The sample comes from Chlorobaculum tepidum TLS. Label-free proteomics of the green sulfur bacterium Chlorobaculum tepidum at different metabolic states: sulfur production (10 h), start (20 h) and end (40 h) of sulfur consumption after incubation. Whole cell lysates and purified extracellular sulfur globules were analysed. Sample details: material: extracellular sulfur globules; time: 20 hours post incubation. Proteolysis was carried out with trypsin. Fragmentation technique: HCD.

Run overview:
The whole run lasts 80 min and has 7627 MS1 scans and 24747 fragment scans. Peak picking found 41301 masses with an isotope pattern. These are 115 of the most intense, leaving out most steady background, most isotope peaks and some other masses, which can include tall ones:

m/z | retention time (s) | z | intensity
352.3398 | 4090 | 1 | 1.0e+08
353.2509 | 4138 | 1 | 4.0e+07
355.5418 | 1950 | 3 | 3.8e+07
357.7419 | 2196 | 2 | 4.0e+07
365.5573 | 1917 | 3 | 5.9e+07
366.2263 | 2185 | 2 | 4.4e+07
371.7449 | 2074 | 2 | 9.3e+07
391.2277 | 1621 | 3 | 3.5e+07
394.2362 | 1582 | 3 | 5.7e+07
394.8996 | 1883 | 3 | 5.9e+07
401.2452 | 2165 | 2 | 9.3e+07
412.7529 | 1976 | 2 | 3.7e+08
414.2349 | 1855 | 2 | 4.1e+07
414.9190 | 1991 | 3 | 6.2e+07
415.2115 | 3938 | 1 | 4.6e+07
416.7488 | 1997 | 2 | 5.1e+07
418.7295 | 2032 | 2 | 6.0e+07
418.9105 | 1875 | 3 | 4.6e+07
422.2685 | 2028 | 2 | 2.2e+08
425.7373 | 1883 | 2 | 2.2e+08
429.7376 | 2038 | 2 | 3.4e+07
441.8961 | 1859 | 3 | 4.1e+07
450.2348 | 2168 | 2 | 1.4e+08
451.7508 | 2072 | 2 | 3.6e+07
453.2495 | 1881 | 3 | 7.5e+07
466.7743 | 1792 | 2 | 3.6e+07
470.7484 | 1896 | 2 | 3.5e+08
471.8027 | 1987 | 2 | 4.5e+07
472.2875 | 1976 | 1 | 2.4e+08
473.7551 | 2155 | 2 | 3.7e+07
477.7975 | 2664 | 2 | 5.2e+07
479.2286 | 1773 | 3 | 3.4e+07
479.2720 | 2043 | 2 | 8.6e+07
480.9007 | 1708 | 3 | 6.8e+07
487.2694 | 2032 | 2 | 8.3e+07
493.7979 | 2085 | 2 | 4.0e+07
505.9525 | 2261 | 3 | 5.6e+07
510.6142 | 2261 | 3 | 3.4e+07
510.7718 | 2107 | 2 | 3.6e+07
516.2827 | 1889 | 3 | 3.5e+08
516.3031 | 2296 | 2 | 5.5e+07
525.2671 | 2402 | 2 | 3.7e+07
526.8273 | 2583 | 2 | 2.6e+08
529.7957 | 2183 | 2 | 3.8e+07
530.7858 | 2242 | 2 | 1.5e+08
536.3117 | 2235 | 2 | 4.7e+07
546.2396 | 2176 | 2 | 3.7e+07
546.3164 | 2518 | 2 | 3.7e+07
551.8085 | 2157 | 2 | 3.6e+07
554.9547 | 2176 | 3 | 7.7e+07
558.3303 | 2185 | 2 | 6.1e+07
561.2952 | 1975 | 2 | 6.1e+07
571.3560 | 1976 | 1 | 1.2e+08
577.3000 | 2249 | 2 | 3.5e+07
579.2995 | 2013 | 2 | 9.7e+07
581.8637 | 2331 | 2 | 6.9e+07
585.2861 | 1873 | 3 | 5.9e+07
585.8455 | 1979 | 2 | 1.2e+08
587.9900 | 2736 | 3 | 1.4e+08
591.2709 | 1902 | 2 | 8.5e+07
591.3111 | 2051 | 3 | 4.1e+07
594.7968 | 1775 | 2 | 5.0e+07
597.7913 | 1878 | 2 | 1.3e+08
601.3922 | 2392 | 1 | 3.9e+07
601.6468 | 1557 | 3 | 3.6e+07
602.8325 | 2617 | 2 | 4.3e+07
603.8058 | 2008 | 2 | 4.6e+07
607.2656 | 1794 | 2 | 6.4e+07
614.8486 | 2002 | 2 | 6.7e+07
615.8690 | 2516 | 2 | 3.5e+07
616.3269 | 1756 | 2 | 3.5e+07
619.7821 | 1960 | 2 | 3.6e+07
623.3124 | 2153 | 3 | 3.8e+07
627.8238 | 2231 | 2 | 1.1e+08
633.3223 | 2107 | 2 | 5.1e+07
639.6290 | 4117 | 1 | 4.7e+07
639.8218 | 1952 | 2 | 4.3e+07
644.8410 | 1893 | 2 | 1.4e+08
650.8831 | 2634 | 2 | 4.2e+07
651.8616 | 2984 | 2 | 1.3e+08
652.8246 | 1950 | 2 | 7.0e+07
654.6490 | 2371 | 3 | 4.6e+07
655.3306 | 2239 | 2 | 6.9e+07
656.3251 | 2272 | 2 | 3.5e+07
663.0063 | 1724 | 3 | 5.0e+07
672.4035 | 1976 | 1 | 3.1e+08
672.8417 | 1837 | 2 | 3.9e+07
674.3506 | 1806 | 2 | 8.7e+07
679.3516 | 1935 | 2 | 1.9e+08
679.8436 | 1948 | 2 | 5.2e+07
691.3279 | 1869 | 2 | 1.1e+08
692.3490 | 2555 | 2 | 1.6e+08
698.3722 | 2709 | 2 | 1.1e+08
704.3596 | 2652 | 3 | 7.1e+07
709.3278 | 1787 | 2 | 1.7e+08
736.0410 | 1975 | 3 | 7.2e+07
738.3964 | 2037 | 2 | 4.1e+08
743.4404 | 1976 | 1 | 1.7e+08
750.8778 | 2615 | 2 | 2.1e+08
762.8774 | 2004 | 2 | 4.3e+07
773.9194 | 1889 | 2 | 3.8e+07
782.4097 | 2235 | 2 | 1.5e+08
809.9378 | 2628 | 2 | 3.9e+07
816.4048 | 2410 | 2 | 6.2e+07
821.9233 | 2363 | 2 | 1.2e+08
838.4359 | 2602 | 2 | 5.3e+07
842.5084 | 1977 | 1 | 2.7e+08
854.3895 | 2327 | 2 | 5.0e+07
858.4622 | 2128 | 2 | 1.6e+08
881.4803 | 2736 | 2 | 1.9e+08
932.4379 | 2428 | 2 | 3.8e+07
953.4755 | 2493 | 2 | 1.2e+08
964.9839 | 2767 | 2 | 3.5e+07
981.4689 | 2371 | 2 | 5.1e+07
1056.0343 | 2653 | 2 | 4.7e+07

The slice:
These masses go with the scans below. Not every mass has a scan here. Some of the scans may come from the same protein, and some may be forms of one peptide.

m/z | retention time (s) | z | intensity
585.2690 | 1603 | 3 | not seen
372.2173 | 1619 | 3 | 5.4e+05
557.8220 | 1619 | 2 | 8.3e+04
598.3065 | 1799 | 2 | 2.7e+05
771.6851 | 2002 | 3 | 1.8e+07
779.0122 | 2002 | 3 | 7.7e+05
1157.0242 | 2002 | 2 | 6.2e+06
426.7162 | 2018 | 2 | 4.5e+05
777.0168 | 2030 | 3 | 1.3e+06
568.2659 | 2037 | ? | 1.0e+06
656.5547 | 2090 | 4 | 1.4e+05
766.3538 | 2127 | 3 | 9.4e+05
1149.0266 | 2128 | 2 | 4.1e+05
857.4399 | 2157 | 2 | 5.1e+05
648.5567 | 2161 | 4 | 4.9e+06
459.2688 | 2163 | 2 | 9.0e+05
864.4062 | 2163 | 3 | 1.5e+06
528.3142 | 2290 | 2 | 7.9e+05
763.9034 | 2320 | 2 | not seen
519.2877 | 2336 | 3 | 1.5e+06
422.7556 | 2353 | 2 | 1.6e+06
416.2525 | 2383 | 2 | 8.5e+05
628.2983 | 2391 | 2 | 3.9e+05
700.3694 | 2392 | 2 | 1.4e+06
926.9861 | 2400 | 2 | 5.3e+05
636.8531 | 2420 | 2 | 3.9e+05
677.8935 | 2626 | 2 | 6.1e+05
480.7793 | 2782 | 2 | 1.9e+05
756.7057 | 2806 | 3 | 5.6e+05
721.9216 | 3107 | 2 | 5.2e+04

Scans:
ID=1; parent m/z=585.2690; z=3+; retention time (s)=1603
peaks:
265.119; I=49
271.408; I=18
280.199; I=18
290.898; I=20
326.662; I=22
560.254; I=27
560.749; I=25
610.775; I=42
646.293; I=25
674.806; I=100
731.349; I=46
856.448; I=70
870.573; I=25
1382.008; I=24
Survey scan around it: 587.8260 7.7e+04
Assignment: EIYGRM[Oxidation]KEYFM[Oxidation]PSA
Assignment confidence: uncertain
Peaks accounted for: 646.293 = y10(2+) | 674.806 = y11(2+)

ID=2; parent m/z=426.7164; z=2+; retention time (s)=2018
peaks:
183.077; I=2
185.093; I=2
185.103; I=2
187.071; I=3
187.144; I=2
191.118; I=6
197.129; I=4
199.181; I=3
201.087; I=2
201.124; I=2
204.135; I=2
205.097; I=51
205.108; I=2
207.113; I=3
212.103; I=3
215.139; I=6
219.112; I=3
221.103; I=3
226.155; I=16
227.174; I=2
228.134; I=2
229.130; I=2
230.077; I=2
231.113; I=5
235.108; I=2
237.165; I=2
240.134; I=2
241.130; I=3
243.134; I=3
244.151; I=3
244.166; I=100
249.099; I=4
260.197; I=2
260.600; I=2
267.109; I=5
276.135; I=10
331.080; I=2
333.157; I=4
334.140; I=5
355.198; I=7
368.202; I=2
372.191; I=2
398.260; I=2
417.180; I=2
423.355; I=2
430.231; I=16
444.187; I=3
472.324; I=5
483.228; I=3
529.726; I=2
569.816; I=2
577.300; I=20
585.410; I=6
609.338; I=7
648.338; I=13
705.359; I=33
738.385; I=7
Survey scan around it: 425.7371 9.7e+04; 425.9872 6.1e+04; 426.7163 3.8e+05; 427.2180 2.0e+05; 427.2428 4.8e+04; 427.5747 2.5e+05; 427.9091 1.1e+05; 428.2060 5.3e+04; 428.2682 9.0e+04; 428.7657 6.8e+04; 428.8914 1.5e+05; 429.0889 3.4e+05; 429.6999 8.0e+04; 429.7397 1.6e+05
Assignment: FGAFGEPK
Assignment confidence: secure
Peaks accounted for: 187.071 = internal GE | 191.118 = internal AF-CO | 205.097 = b2 | 219.112 = internal AF | 226.155 = y2-H2O | 244.166 = y2 | 276.135 = b3 | 333.157 = internal GAFG | 334.140 = internal FGE | 355.198 = y3-H2O | 430.231 = y4 | 577.300 = y5 | 648.338 = y6 | 705.359 = y7

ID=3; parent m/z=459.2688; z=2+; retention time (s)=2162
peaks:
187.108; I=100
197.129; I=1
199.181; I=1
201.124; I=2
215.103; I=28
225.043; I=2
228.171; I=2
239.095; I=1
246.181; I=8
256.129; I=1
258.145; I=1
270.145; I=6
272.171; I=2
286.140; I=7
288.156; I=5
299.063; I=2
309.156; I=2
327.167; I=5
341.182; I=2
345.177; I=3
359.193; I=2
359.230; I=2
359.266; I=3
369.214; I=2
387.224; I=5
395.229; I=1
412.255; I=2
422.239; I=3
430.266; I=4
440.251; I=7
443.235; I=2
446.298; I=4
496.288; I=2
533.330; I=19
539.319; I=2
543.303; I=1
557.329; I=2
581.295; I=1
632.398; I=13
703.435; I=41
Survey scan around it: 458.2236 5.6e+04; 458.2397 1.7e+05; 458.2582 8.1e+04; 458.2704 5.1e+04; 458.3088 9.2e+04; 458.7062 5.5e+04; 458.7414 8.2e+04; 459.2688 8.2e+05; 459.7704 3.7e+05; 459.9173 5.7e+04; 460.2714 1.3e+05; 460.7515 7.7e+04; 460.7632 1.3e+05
Assignment: DVAVSSLVK
Assignment confidence: secure
Peaks accounted for: 187.108 = a2 | 201.124 = internal SL | 215.103 = b2 | 228.171 = y2-H2O | 246.181 = y2 | 258.145 = a3 | 270.145 = internal SSL-H2O | 286.140 = b3 | 288.156 = internal SSL | 345.177 = internal AVSS | 359.266 = y3 | 387.224 = internal VSSL | 446.298 = y4 | 533.330 = y5 | 632.398 = y6 | 703.435 = y7

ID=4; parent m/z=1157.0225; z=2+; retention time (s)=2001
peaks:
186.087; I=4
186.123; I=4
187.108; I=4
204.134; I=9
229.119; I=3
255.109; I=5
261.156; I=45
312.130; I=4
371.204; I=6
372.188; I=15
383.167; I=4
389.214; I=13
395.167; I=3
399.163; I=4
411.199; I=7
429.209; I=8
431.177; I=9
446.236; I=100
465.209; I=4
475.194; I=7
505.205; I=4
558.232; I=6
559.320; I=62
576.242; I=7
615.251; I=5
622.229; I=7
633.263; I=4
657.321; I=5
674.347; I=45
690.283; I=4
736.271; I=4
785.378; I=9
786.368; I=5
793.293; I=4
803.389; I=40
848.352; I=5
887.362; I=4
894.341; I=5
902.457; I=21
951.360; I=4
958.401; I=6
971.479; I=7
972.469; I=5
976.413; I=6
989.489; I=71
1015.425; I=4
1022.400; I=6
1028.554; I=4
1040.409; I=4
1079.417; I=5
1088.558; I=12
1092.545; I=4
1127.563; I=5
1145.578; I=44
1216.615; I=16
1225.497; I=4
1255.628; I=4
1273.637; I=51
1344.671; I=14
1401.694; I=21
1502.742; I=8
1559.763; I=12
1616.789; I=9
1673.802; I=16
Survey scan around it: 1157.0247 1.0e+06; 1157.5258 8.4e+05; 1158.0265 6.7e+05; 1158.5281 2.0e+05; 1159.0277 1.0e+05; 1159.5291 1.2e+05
Assignment: AGYGSGM[Oxidation]GGGTGAGAGVSVEDIGQGGK
Assignment confidence: secure
Peaks accounted for: 186.087 = internal GQ | 186.123 = y2-H2O | 187.108 = y2-NH3 | 204.134 = y2 | 229.119 = internal VE | 261.156 = y3 | 371.204 = y4-H2O | 372.188 = y4-NH3 | 389.214 = y4 | 429.209 = y5-NH3 | 431.177 = internal SVED | 446.236 = y5 | 475.194 = b6-H2O | 559.320 = y6 | 576.242 = b7-CH4SO | 622.229 = b7-H2O | 633.263 = b8-CH4SO | 657.321 = y7-NH3 | 674.347 = y7 | 690.283 = b9-CH4SO | 736.271 = b9-H2O | 785.378 = y8-H2O | 786.368 = y8-NH3 | 793.293 = b10-H2O | 803.389 = y8 | 848.352 = b11-CH4SO | 894.341 = b11-H2O | 902.457 = y9 | 951.360 = b12-H2O | 971.479 = y10-H2O | 972.469 = y10-NH3 | 976.413 = b13-CH4SO | 989.489 = y10 | 1022.400 = b13-H2O | 1040.409 = b13 | 1079.417 = b14-H2O | 1088.558 = y11 | 1127.563 = y12-H2O | 1145.578 = y12 | 1216.615 = y13 | 1225.497 = b16 | 1255.628 = y14-H2O | 1273.637 = y14 | 1344.671 = y15 | 1401.694 = y16 | 1502.742 = y17 | 1559.763 = y18 | 1616.789 = y19 | 1673.802 = y20

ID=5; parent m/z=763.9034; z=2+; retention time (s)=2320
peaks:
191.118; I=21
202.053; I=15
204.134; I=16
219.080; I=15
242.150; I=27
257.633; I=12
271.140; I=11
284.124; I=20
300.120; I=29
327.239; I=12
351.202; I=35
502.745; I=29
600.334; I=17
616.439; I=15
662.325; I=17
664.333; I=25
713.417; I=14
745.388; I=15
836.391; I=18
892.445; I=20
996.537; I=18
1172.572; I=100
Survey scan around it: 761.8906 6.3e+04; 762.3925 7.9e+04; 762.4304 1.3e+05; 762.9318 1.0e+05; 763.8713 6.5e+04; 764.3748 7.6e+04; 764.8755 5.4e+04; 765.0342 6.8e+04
Assignment: AGLIPAPASSPNM[Dioxidation]IR
Assignment confidence: outside chance
Peaks accounted for: 242.150 = b3 | 502.745 = y9(2+) | 662.325 = y5 | 836.391 = y7 | 1172.572 = y11

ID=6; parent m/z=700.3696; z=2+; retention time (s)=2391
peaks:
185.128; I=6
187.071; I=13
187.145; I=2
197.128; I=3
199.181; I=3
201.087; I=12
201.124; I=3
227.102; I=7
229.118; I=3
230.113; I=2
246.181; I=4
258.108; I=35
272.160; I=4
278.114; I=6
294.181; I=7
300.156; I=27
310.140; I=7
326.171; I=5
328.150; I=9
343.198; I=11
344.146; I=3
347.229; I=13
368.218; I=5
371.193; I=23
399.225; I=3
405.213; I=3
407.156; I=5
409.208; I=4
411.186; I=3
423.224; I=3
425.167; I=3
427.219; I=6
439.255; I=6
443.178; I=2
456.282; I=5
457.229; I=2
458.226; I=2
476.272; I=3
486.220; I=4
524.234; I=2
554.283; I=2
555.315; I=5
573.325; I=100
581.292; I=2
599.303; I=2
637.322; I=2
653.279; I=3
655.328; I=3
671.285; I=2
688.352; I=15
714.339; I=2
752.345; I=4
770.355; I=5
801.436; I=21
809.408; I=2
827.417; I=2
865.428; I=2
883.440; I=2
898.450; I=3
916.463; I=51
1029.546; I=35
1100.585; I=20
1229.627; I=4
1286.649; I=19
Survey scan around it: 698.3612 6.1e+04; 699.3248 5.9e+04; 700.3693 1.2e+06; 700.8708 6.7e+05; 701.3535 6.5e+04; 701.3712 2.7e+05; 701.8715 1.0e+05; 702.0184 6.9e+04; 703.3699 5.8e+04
Assignment: IGEALDLDPETVK
Assignment confidence: secure
Peaks accounted for: 185.128 = internal AL | 187.071 = internal GE | 201.087 = internal EA | 201.124 = internal TV | 227.102 = internal PE | 229.118 = internal LD | 246.181 = y2 | 258.108 = internal GEA | 272.160 = a3 | 300.156 = b3 | 310.140 = internal PET-H2O | 326.171 = internal LDP | 328.150 = internal PET | 343.198 = a4 | 344.146 = internal DLD | 347.229 = y3 | 371.193 = b4 | 427.219 = internal PETV | 443.178 = internal DPET | 457.229 = internal LDLD | 476.272 = y4 | 555.315 = y5-H2O | 573.325 = y5 | 581.292 = b6-H2O | 599.303 = b6 | 688.352 = y6 | 801.436 = y7 | 809.408 = b8-H2O | 827.417 = b8 | 898.450 = y8-H2O | 916.463 = y8 | 1029.546 = y9 | 1100.585 = y10 | 1229.627 = y11 | 1286.649 = y12

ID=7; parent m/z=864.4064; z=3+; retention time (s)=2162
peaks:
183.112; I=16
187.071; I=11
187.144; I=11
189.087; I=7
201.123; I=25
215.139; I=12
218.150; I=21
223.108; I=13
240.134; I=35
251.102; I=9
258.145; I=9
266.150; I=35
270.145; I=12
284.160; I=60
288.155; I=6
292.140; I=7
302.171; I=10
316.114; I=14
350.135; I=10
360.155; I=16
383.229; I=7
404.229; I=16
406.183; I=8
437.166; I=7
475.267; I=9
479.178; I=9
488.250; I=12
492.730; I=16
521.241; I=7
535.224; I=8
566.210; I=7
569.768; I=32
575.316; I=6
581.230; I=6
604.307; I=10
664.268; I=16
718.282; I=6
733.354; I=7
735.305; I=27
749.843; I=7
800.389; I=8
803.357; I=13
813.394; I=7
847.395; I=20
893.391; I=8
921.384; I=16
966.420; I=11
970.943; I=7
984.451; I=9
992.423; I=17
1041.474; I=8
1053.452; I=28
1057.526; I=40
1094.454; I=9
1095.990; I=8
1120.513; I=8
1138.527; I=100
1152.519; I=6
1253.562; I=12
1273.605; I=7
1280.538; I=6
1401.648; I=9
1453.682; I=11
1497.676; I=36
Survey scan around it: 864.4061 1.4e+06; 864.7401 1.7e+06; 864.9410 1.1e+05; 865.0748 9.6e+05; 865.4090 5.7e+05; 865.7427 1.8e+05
Assignment: LSTVSYGEEKPFDPGHNEEAWAK
Assignment confidence: secure
Peaks accounted for: 183.112 = b2-H2O | 187.071 = internal GE | 189.087 = internal ST | 201.123 = b2 | 218.150 = y2 | 223.108 = internal SY-CO | 240.134 = internal EK-H2O | 251.102 = internal SY | 258.145 = internal EK | 270.145 = internal STV-H2O | 284.160 = b3-H2O | 288.155 = internal STV | 292.140 = internal PGH | 302.171 = b3 | 316.114 = internal GEE | 350.135 = internal YGE | 360.155 = internal PFD | 383.229 = b4-H2O | 404.229 = y3 | 406.183 = internal PGHN | 437.166 = internal SYGE | 475.267 = y4 | 479.178 = internal YGEE | 488.250 = internal KPFD | 492.730 = y8(2+) | 521.241 = y9(2+) | 535.224 = internal PGHNE | 569.768 = y10(2+) | 604.307 = y5 | 664.268 = internal PGHNEE | 733.354 = y6 | 813.394 = y14(2+) | 847.395 = y7 | 970.943 = y17(2+) | 984.451 = y8 | 1041.474 = y9 | 1095.990 = y19(2+) | 1120.513 = y10-H2O | 1138.527 = y10 | 1253.562 = y11 | 1453.682 = b13 | 1497.676 = y13

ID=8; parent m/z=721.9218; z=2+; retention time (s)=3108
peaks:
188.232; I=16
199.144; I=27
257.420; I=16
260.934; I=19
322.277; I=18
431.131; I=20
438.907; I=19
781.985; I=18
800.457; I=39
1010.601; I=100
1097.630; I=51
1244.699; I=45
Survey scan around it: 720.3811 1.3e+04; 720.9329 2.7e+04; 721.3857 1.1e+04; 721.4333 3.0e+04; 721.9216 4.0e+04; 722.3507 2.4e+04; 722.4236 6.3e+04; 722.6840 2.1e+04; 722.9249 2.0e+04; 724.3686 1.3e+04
Assignment: VVFSPLEALQIAR
Assignment confidence: probable
Peaks accounted for: 199.144 = b2 | 800.457 = y7 | 1010.601 = y9 | 1097.630 = y10 | 1244.699 = y11

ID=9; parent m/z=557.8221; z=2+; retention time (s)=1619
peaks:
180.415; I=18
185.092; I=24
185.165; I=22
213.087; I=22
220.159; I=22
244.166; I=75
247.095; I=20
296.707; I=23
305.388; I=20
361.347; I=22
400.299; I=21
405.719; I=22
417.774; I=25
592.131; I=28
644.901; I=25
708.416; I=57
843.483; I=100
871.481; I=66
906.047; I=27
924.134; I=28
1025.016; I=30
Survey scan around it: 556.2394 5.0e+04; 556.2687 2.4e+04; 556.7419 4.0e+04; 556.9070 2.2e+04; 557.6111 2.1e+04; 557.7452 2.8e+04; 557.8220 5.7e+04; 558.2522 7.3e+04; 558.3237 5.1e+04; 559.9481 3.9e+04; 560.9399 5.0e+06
Assignment: VLRPQNYPK
Assignment confidence: probable
Peaks accounted for: 185.165 = a2 | 244.166 = y2 | 708.416 = b6 | 843.483 = a7 | 871.481 = b7

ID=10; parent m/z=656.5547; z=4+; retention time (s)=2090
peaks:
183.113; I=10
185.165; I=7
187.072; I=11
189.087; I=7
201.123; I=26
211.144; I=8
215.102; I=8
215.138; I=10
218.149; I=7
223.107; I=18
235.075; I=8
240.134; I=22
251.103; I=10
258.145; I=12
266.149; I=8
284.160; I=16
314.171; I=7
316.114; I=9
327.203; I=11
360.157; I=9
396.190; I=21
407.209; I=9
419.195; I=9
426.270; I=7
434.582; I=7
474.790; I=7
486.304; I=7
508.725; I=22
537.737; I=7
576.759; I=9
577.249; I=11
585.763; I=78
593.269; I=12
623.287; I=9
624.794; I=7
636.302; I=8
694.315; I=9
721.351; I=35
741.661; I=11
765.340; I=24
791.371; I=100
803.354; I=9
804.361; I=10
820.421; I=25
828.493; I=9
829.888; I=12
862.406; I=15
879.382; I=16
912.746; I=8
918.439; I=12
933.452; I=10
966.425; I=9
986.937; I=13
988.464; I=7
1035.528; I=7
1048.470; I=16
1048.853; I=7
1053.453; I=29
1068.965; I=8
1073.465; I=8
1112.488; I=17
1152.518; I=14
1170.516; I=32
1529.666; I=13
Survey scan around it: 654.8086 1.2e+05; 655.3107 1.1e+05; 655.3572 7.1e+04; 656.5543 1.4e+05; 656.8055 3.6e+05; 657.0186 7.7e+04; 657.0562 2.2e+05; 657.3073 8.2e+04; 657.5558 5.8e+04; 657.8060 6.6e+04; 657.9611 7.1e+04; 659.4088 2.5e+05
Compared with scan 7, the neutral mass is about 31.99 Da heavier. Recurring here: scan 7's b2 and y2. Moved by the same mass, divided by the ion's charge: that scan's y5 to 636.302, y6 to 765.340, y7 to 879.382, y8(2+) to 508.725, y9 to 1073.465.
Assignment: LSTVSYGEEKPFDPGHNEEAW[Dioxidation]AK
Assignment confidence: probable
Peaks accounted for: 183.113 = b2-H2O | 201.123 = b2 | 218.149 = y2 | 284.160 = b3-H2O | 316.114 = internal GEE | 360.157 = internal PFD | 419.195 = y3-NH3 | 508.725 = y8(2+) | 576.759 = y10-H2O(2+) | 577.249 = y10-NH3(2+) | 585.763 = y10(2+) | 636.302 = y5 | 741.661 = y19(3+) | 765.340 = y6 | 879.382 = y7 | 986.937 = y17(2+) | 1073.465 = y9 | 1170.516 = y10 | 1529.666 = y13

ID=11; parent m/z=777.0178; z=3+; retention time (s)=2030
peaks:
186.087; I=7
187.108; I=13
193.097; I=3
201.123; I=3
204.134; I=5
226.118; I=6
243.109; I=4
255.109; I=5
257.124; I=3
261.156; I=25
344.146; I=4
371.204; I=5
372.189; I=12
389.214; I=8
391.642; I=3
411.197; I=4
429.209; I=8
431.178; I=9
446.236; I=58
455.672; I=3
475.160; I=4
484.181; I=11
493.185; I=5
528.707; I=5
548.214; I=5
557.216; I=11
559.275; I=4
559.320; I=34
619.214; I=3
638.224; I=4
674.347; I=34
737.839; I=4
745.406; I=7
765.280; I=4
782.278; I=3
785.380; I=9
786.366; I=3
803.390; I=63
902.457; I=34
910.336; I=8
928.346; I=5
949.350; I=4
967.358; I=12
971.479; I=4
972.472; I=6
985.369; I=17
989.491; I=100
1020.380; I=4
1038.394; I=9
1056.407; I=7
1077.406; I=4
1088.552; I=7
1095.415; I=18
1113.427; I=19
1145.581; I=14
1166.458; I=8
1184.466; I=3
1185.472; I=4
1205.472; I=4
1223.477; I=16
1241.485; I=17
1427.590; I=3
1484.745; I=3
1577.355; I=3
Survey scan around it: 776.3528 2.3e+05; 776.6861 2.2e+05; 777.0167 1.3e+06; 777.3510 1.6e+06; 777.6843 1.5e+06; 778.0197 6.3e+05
Relative to scan 4, the neutral mass is about 16.00 Da heavier. Recurring here: scan 4's y5, y6, y7, y8, y9, y10, y11 and y12. Shifted by that mass: scan 4's b13 to 1056.407, b16 to 1241.485.
Assignment: AGYGSGM[Dioxidation]GGGTGAGAGVSVEDIGQGGK
Assignment confidence: favoured
Peaks accounted for: 186.087 = internal GQ | 187.108 = y2-NH3 | 204.134 = y2 | 243.109 = internal GQG | 257.124 = internal GAGA | 261.156 = y3 | 344.146 = internal VED | 371.204 = y4-H2O | 372.189 = y4-NH3 | 389.214 = y4 | 429.209 = y5-NH3 | 431.178 = internal SVED | 446.236 = y5 | 559.320 = y6 | 638.224 = b7-H2O | 674.347 = y7 | 785.380 = y8-H2O | 786.366 = y8-NH3 | 803.390 = y8 | 902.457 = y9 | 910.336 = b11-H2O | 928.346 = b11 | 967.358 = b12-H2O | 971.479 = y10-H2O | 972.472 = y10-NH3 | 985.369 = b12 | 989.491 = y10 | 1038.394 = b13-H2O | 1056.407 = b13 | 1088.552 = y11 | 1095.415 = b14-H2O | 1113.427 = b14 | 1145.581 = y12 | 1166.458 = b15-H2O | 1184.466 = b15 | 1185.472 = b15 13C | 1223.477 = b16-H2O | 1241.485 = b16 | 1427.590 = b18 | 1484.745 = y17-H2O

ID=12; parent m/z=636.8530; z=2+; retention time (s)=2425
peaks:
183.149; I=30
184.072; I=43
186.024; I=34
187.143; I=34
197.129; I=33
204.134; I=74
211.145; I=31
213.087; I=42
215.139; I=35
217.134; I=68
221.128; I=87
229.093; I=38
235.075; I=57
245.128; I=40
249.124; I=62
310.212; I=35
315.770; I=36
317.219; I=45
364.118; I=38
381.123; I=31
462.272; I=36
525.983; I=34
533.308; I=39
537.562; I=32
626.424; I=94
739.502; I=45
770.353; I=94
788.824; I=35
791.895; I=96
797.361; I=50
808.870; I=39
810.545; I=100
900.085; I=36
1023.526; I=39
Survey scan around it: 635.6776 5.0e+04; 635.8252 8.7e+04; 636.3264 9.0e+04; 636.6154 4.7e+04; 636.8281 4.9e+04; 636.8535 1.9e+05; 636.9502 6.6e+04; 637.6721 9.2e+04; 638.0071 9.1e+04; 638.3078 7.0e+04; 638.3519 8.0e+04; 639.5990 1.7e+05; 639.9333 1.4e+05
Assignment: NNSM[Oxidation]ALPIVLGK
Assignment confidence: secure
Peaks accounted for: 204.134 = y2 | 229.093 = b2 | 310.212 = internal PIV | 317.219 = y3 | 626.424 = y6 | 739.502 = y7 | 810.545 = y8

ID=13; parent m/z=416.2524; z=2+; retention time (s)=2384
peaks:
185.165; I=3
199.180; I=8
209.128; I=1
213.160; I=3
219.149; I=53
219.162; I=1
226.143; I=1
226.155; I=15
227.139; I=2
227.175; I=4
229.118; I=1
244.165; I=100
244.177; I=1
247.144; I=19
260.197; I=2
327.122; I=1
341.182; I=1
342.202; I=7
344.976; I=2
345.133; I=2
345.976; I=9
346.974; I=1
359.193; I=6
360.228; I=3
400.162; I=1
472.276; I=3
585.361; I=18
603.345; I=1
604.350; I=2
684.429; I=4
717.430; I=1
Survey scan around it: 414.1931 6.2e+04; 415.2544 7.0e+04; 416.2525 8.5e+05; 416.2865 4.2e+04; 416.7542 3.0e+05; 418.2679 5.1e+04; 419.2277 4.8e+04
Assignment: FVLIDPK
Assignment confidence: secure
Peaks accounted for: 185.165 = internal VL-CO | 199.180 = internal LI-CO | 213.160 = internal VL | 219.149 = a2 | 226.155 = y2-H2O | 227.139 = y2-NH3 | 227.175 = internal LI | 229.118 = internal ID | 244.165 = y2 | 247.144 = b2 | 341.182 = y3-H2O | 342.202 = internal LID | 359.193 = y3 | 360.228 = b3 | 472.276 = y4 | 585.361 = y5 | 684.429 = y6

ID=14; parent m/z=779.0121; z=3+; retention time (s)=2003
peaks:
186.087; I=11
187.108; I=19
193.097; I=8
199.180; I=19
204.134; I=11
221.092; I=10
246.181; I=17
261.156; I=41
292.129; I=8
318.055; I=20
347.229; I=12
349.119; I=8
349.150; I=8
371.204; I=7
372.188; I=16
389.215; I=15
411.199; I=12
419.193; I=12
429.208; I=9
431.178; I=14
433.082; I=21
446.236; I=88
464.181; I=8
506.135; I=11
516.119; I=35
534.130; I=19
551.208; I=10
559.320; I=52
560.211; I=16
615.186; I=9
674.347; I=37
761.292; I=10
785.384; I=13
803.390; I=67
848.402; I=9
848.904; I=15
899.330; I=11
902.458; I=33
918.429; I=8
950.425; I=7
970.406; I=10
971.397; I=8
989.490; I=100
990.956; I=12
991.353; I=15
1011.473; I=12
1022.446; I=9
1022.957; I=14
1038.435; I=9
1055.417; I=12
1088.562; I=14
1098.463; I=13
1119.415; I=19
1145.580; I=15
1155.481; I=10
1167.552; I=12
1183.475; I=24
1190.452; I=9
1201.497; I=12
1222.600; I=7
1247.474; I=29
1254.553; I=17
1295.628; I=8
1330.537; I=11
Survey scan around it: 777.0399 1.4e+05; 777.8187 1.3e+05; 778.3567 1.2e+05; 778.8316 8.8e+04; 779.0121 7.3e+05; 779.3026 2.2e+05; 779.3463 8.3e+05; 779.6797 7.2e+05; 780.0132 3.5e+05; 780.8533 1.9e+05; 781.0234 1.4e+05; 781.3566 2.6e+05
Assignment: unassigned

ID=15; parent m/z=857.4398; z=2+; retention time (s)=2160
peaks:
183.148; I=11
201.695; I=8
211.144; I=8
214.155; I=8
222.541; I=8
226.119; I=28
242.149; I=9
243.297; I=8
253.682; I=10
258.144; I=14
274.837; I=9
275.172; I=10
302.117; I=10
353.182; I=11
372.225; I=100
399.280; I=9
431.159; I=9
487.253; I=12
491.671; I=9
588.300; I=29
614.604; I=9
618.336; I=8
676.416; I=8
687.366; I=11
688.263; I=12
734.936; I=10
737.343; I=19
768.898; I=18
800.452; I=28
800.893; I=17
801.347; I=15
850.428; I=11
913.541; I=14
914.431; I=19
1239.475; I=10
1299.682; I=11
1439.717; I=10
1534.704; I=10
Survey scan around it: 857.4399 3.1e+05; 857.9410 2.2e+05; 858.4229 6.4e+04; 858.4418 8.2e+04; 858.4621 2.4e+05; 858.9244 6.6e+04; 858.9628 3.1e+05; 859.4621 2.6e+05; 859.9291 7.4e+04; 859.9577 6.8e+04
Assignment: IPGM[Oxidation]EEQIIVTDPQK
Assignment confidence: secure
Peaks accounted for: 183.148 = a2 | 211.144 = b2 | 214.155 = internal QI-CO | 226.119 = internal PQ | 242.149 = internal QI | 258.144 = y2-NH3 | 275.172 = y2 | 302.117 = internal PGM[Oxidation] | 372.225 = y3 | 431.159 = internal PGM[Oxidation]E | 487.253 = y4 | 588.300 = y5 | 687.366 = y6 | 688.263 = internal PGM[Oxidation]EEQ | 737.343 = b7-CH4SO | 768.898 = y14-CH4SO(2+) | 800.452 = y7 | 800.893 = y14(2+) | 801.347 = b7 | 850.428 = b8-CH4SO | 913.541 = y8 | 914.431 = b8 | 1299.682 = y11 | 1439.717 = b13

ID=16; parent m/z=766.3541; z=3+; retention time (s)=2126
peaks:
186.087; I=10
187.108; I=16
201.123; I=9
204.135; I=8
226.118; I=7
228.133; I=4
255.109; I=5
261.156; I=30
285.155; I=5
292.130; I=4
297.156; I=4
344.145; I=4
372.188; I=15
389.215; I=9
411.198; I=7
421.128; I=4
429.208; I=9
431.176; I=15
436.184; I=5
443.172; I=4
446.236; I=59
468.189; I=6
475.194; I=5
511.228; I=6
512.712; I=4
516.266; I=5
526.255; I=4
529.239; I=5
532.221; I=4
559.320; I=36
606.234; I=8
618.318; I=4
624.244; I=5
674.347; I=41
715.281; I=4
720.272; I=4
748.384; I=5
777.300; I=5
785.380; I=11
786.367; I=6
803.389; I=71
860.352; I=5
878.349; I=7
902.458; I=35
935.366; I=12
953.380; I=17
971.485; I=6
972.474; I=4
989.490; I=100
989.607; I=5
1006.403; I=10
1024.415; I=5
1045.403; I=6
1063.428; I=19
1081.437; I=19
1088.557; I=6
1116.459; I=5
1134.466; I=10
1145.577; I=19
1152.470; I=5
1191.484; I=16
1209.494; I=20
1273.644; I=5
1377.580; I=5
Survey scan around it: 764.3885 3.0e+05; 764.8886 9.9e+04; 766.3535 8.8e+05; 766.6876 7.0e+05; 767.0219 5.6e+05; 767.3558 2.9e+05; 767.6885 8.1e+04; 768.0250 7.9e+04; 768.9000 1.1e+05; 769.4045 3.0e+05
Compared with scan 4, the neutral mass is about 15.99 Da lighter. The peaks in common include scan 4's y6, y7, y8, y9, y10, y11, y12 and y14. Shifted by that mass: that scan's b13 to 1024.415, b16 to 1209.494.
Assignment: AGYGSGMGGGTGAGAGVSVEDIGQGGK
Assignment confidence: secure
Peaks accounted for: 186.087 = internal GQ | 187.108 = y2-NH3 | 204.135 = y2 | 228.133 = internal AGV | 261.156 = y3 | 285.155 = internal GAGV | 292.130 = b3 | 344.145 = internal VED | 372.188 = y4-NH3 | 389.215 = y4 | 429.208 = y5-NH3 | 431.176 = internal SVED | 436.184 = b5 | 446.236 = y5 | 475.194 = b6-H2O | 559.320 = y6 | 606.234 = b7-H2O | 624.244 = b7 | 674.347 = y7 | 720.272 = b9-H2O | 777.300 = b10-H2O | 785.380 = y8-H2O | 786.367 = y8-NH3 | 803.389 = y8 | 878.349 = b11-H2O | 902.458 = y9 | 935.366 = b12-H2O | 953.380 = b12 | 971.485 = y10-H2O | 989.490 = y10 | 1006.403 = b13-H2O | 1024.415 = b13 | 1063.428 = b14-H2O | 1081.437 = b14 | 1088.557 = y11 | 1134.466 = b15-H2O | 1145.577 = y12 | 1152.470 = b15 | 1191.484 = b16-H2O | 1209.494 = b16 | 1273.644 = y14 | 1377.580 = b18-H2O

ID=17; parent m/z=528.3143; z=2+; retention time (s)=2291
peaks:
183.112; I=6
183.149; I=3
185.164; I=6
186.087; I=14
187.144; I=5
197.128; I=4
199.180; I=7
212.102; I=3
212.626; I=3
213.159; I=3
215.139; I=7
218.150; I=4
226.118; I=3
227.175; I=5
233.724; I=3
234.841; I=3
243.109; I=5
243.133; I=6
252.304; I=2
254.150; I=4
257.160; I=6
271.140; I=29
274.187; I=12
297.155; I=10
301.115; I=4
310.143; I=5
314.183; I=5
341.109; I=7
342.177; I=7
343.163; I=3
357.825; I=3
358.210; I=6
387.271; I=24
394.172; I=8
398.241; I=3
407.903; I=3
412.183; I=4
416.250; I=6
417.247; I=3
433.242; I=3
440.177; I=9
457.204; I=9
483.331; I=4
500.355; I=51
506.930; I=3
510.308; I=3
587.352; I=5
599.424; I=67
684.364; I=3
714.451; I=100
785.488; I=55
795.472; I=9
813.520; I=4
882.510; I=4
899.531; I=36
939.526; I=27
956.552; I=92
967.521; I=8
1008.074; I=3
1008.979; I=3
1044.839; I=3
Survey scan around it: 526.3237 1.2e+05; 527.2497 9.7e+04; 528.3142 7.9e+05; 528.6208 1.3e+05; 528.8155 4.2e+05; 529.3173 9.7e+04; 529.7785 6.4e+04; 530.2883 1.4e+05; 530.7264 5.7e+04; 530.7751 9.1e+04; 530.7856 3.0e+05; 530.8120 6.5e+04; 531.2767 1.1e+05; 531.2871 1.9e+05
Assignment: VGNADVLLVR
Assignment confidence: secure
Peaks accounted for: 185.164 = internal VL-CO | 186.087 = internal NA | 199.180 = internal LL-CO | 213.159 = internal VL | 227.175 = internal LL | 243.109 = internal GNA | 257.160 = y2-NH3 | 271.140 = b3 | 274.187 = y2 | 301.115 = internal NAD | 314.183 = a4 | 342.177 = b4 | 387.271 = y3 | 440.177 = b5-NH3 | 457.204 = b5 | 483.331 = y4-NH3 | 500.355 = y4 | 599.424 = y5 | 714.451 = y6 | 785.488 = y7 | 882.510 = y8-NH3 | 899.531 = y8 | 939.526 = y9-NH3 | 956.552 = y9

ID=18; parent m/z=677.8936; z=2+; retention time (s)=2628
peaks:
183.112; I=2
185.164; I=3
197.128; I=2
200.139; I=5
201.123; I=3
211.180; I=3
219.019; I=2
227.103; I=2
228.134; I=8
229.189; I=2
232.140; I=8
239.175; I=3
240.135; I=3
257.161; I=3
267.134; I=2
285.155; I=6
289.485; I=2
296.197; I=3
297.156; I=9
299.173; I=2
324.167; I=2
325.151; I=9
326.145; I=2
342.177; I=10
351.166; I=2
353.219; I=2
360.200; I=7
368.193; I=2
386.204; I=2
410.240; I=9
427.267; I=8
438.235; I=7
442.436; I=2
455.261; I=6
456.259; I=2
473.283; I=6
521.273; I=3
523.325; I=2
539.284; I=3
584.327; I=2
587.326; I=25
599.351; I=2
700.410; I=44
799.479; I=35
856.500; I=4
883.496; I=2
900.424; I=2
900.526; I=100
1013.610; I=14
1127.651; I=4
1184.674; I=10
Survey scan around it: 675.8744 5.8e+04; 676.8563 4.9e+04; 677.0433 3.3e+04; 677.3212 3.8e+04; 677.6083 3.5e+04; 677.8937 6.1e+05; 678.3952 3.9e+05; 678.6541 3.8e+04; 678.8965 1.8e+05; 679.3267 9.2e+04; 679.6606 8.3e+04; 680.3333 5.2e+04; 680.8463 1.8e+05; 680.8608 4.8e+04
Assignment: GLGNITVLNLQGR
Assignment confidence: secure
Peaks accounted for: 183.112 = internal TV-H2O | 200.139 = a3 | 201.123 = internal TV | 228.134 = b3 | 232.140 = y2 | 285.155 = internal LGN | 299.173 = internal LQG | 324.167 = b4-H2O | 325.151 = b4-NH3 | 342.177 = b4 | 360.200 = y3 | 386.204 = internal GNIT | 427.267 = a5 | 438.235 = b5-NH3 | 455.261 = b5 | 456.259 = y4-NH3 | 473.283 = y4 | 539.284 = b6-NH3 | 584.327 = y11-NH3(2+) | 587.326 = y5 | 700.410 = y6 | 799.479 = y7 | 883.496 = y8-NH3 | 900.526 = y8 | 1013.610 = y9 | 1127.651 = y10 | 1184.674 = y11

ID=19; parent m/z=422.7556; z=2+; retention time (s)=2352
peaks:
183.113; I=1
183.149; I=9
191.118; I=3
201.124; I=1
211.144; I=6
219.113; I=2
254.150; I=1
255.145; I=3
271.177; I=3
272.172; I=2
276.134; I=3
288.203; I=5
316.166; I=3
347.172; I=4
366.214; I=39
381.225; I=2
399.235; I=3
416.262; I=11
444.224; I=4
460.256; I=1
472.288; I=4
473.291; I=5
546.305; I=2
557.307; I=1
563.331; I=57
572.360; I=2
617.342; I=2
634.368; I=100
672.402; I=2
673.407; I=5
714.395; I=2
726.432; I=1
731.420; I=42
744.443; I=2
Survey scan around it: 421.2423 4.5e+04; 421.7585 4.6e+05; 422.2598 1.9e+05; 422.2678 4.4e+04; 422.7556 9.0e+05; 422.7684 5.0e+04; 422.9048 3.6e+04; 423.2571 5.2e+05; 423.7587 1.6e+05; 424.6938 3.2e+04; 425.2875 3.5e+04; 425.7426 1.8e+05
Assignment: LPAFQIR
Assignment confidence: secure
Peaks accounted for: 183.149 = a2 | 191.118 = internal AF-CO | 211.144 = b2 | 219.113 = internal AF | 271.177 = y2-NH3 | 276.134 = internal FQ | 288.203 = y2 | 316.166 = internal PAF | 347.172 = internal AFQ | 366.214 = y6(2+) | 399.235 = y3-NH3 | 416.262 = y3 | 444.224 = internal PAFQ | 460.256 = internal AFQI | 546.305 = y4-NH3 | 557.307 = b5 | 563.331 = y4 | 617.342 = y5-NH3 | 634.368 = y5 | 714.395 = y6-NH3 | 731.420 = y6

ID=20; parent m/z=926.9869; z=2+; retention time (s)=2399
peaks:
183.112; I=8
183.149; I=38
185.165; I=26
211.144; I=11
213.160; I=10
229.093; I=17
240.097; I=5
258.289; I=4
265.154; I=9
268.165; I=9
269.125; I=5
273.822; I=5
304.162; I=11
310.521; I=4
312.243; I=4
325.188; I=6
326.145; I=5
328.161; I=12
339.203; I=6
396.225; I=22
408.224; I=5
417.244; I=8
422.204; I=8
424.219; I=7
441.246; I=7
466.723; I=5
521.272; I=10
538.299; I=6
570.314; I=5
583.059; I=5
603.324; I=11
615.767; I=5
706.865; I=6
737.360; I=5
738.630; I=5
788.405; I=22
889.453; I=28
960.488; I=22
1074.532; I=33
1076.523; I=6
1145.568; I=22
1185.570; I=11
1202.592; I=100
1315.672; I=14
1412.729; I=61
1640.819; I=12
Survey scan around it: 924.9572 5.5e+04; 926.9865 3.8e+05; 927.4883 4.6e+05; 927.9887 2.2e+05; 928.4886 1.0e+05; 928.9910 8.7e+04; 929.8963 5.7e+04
Assignment: IVGGNPIGANATGQWIER
Assignment confidence: secure
Peaks accounted for: 183.149 = internal PI-CO | 185.165 = a2 | 211.144 = internal PI | 213.160 = b2 | 229.093 = internal GGN | 268.165 = internal PIG | 269.125 = internal GNP | 304.162 = y2 | 325.188 = internal NPI | 326.145 = internal GGNP | 328.161 = internal VGGN | 339.203 = internal PIGA | 417.244 = y3 | 424.219 = b5-NH3 | 441.246 = b5 | 521.272 = b6-NH3 | 538.299 = b6 | 603.324 = y4 | 706.865 = y13(2+) | 788.405 = y6 | 889.453 = y7 | 960.488 = y8 | 1074.532 = y9 | 1145.568 = y10 | 1185.570 = y11-NH3 | 1202.592 = y11 | 1315.672 = y12 | 1412.729 = y13 | 1640.819 = y16

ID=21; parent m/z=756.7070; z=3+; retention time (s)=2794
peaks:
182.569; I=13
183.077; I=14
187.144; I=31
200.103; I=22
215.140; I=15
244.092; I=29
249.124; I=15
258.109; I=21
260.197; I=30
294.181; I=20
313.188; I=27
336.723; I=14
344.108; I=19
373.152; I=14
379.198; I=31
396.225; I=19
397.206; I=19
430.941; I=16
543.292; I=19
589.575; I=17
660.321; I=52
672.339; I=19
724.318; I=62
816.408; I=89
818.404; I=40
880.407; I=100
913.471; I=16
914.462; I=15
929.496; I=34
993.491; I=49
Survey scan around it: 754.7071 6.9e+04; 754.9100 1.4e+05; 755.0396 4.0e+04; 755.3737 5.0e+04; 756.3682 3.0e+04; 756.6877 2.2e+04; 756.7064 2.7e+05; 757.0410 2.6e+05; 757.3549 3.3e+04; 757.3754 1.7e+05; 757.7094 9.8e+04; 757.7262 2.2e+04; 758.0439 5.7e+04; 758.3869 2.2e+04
Assignment: QALTFEQLNETLGVSM[Oxidation]DDLK
Assignment confidence: probable
Peaks accounted for: 183.077 = b2-NH3 | 187.144 = internal LT-CO | 200.103 = b2 | 215.140 = internal LT | 244.092 = internal NE | 249.124 = internal TF | 258.109 = internal EQ | 260.197 = y2 | 313.188 = b3 | 396.225 = b4-H2O | 397.206 = b4-NH3 | 543.292 = b5-H2O | 660.321 = y6-CH4SO | 672.339 = b6-H2O | 724.318 = y6 | 816.408 = y8-CH4SO | 818.404 = b7 | 880.407 = y8 | 913.471 = b8-H2O | 914.462 = b8-NH3 | 929.496 = y9-CH4SO | 993.491 = y9

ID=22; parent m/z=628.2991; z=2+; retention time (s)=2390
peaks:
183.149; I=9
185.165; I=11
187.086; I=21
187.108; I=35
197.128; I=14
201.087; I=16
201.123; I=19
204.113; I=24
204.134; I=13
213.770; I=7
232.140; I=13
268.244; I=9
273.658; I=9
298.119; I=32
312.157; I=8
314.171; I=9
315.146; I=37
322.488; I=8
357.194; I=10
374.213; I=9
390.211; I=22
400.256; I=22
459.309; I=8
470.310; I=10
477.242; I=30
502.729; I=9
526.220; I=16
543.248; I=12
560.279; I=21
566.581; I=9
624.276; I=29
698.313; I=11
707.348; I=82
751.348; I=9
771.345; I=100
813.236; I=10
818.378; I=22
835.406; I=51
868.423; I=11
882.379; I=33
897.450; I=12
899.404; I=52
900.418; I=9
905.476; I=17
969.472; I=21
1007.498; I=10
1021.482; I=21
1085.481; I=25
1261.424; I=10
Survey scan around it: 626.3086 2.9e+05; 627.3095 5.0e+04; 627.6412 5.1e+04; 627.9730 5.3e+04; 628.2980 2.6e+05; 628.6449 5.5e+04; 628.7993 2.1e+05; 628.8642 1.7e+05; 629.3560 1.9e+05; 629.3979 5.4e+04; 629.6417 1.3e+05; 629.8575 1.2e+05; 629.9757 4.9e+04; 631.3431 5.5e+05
Assignment: GLWQFM[Oxidation]SGTGR
Assignment confidence: secure
Peaks accounted for: 232.140 = y2 | 357.194 = b3 | 390.211 = y4 | 477.242 = y5 | 543.248 = y9(2+) | 560.279 = y6-CH4SO | 624.276 = y6 | 707.348 = y7-CH4SO | 771.345 = y7 | 835.406 = y8-CH4SO | 882.379 = y8-NH3 | 899.404 = y8 | 1021.482 = y9-CH4SO | 1085.481 = y9

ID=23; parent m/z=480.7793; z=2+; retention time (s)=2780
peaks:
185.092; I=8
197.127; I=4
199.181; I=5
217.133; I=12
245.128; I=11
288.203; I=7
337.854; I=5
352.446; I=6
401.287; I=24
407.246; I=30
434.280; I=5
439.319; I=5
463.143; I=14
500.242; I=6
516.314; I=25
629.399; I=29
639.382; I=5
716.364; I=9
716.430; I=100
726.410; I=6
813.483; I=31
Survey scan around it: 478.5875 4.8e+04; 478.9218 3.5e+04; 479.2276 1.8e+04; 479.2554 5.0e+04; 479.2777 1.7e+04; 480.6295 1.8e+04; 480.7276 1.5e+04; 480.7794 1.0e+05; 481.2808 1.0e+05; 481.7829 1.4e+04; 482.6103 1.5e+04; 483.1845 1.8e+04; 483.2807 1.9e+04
Assignment: FPSIDLLR
Assignment confidence: secure
Peaks accounted for: 185.092 = internal PS | 217.133 = a2 | 245.128 = b2 | 288.203 = y2 | 401.287 = y3 | 407.246 = y7(2+) | 516.314 = y4 | 629.399 = y5 | 716.430 = y6 | 813.483 = y7

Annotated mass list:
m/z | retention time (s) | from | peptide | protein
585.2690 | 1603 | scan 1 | EIYGRM[Oxidation]KEYFM[Oxidation]PSA (uncertain) | bchY, if the peptide is right
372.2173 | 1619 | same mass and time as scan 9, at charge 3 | VLRPQNYPK | TIGR00282 family metallophosphoesterase (Q8KFG9)
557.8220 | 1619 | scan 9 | VLRPQNYPK | TIGR00282 family metallophosphoesterase (Q8KFG9)
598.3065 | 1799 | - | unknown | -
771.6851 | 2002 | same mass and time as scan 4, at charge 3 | AGYGSGM[Oxidation]GGGTGAGAGVSVEDIGQGGK | pal
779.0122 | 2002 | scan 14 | unknown | -
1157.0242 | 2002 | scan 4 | AGYGSGM[Oxidation]GGGTGAGAGVSVEDIGQGGK | pal
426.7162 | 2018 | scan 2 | FGAFGEPK | bchY
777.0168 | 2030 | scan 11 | AGYGSGM[Dioxidation]GGGTGAGAGVSVEDIGQGGK (uncertain) | pal, if the peptide is right
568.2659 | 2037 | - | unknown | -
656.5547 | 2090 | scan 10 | LSTVSYGEEKPFDPGHNEEAW[Dioxidation]AK | pal
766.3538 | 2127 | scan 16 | AGYGSGMGGGTGAGAGVSVEDIGQGGK | pal
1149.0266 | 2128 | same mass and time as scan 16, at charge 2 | AGYGSGMGGGTGAGAGVSVEDIGQGGK | pal
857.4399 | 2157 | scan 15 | IPGM[Oxidation]EEQIIVTDPQK | ftsK
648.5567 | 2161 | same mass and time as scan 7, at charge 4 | LSTVSYGEEKPFDPGHNEEAWAK | pal
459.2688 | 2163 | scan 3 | DVAVSSLVK | bchY
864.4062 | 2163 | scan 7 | LSTVSYGEEKPFDPGHNEEAWAK | pal
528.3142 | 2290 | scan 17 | VGNADVLLVR | bchY
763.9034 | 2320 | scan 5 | AGLIPAPASSPNM[Dioxidation]IR (only a guess) | Membrane-bound lytic murein transglycosylase, putative (Q8KDR6), if the peptide is right
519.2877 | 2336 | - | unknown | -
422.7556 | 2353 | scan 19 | LPAFQIR | bchY
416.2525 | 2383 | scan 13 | FVLIDPK | ftsK
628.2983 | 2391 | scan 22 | GLWQFM[Oxidation]SGTGR | Membrane-bound lytic murein transglycosylase, putative (Q8KDR6)
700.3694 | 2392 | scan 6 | IGEALDLDPETVK | bchY
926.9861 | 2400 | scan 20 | IVGGNPIGANATGQWIER | bchY
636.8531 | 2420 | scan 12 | NNSM[Oxidation]ALPIVLGK | ftsK
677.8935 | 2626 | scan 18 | GLGNITVLNLQGR | TIGR00282 family metallophosphoesterase (Q8KFG9)
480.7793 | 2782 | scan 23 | FPSIDLLR | ftsK
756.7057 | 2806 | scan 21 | QALTFEQLNETLGVSM[Oxidation]DDLK | Membrane-bound lytic murein transglycosylase, putative (Q8KDR6)
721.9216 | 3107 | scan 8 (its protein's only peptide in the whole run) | VVFSPLEALQIAR | hypD (rests on one peptide)

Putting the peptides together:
- Scans 2, 3, 6, 17, 19 and 20: 6 peptides of Chlorophyllide reductase, BchY subunit (bchY, Q8KBG1). These scans cover residues 106-122, 129-137, 139-146 and 218-248 of its 407 residues. Scan 1 may belong here too.
- Scans 4, 7, 10 and 16: 2 peptides of Peptidoglycan-associated lipoprotein (pal, Q8KEP8). These scans cover residues 33-59 and 139-161 of its 170 residues. Scan 11 may belong here too.
- Scans 9 and 18: 2 peptides of TIGR00282 family metallophosphoesterase (CT0357, Q8KFG9). These scans cover residues 90-98 and 113-125 of its 273 residues.
- Scans 12, 13, 15 and 23: 4 peptides of DNA translocase FtsK (ftsK, Q8KBK0). These scans cover residues 318-325, 439-450, 499-505 and 523-537 of its 804 residues.
- Scans 21 and 22: 2 peptides of Membrane-bound lytic murein transglycosylase, putative (CT0979, Q8KDR6). These scans cover residues 217-227 and 343-362 of its 536 residues. Scan 5 may belong here too.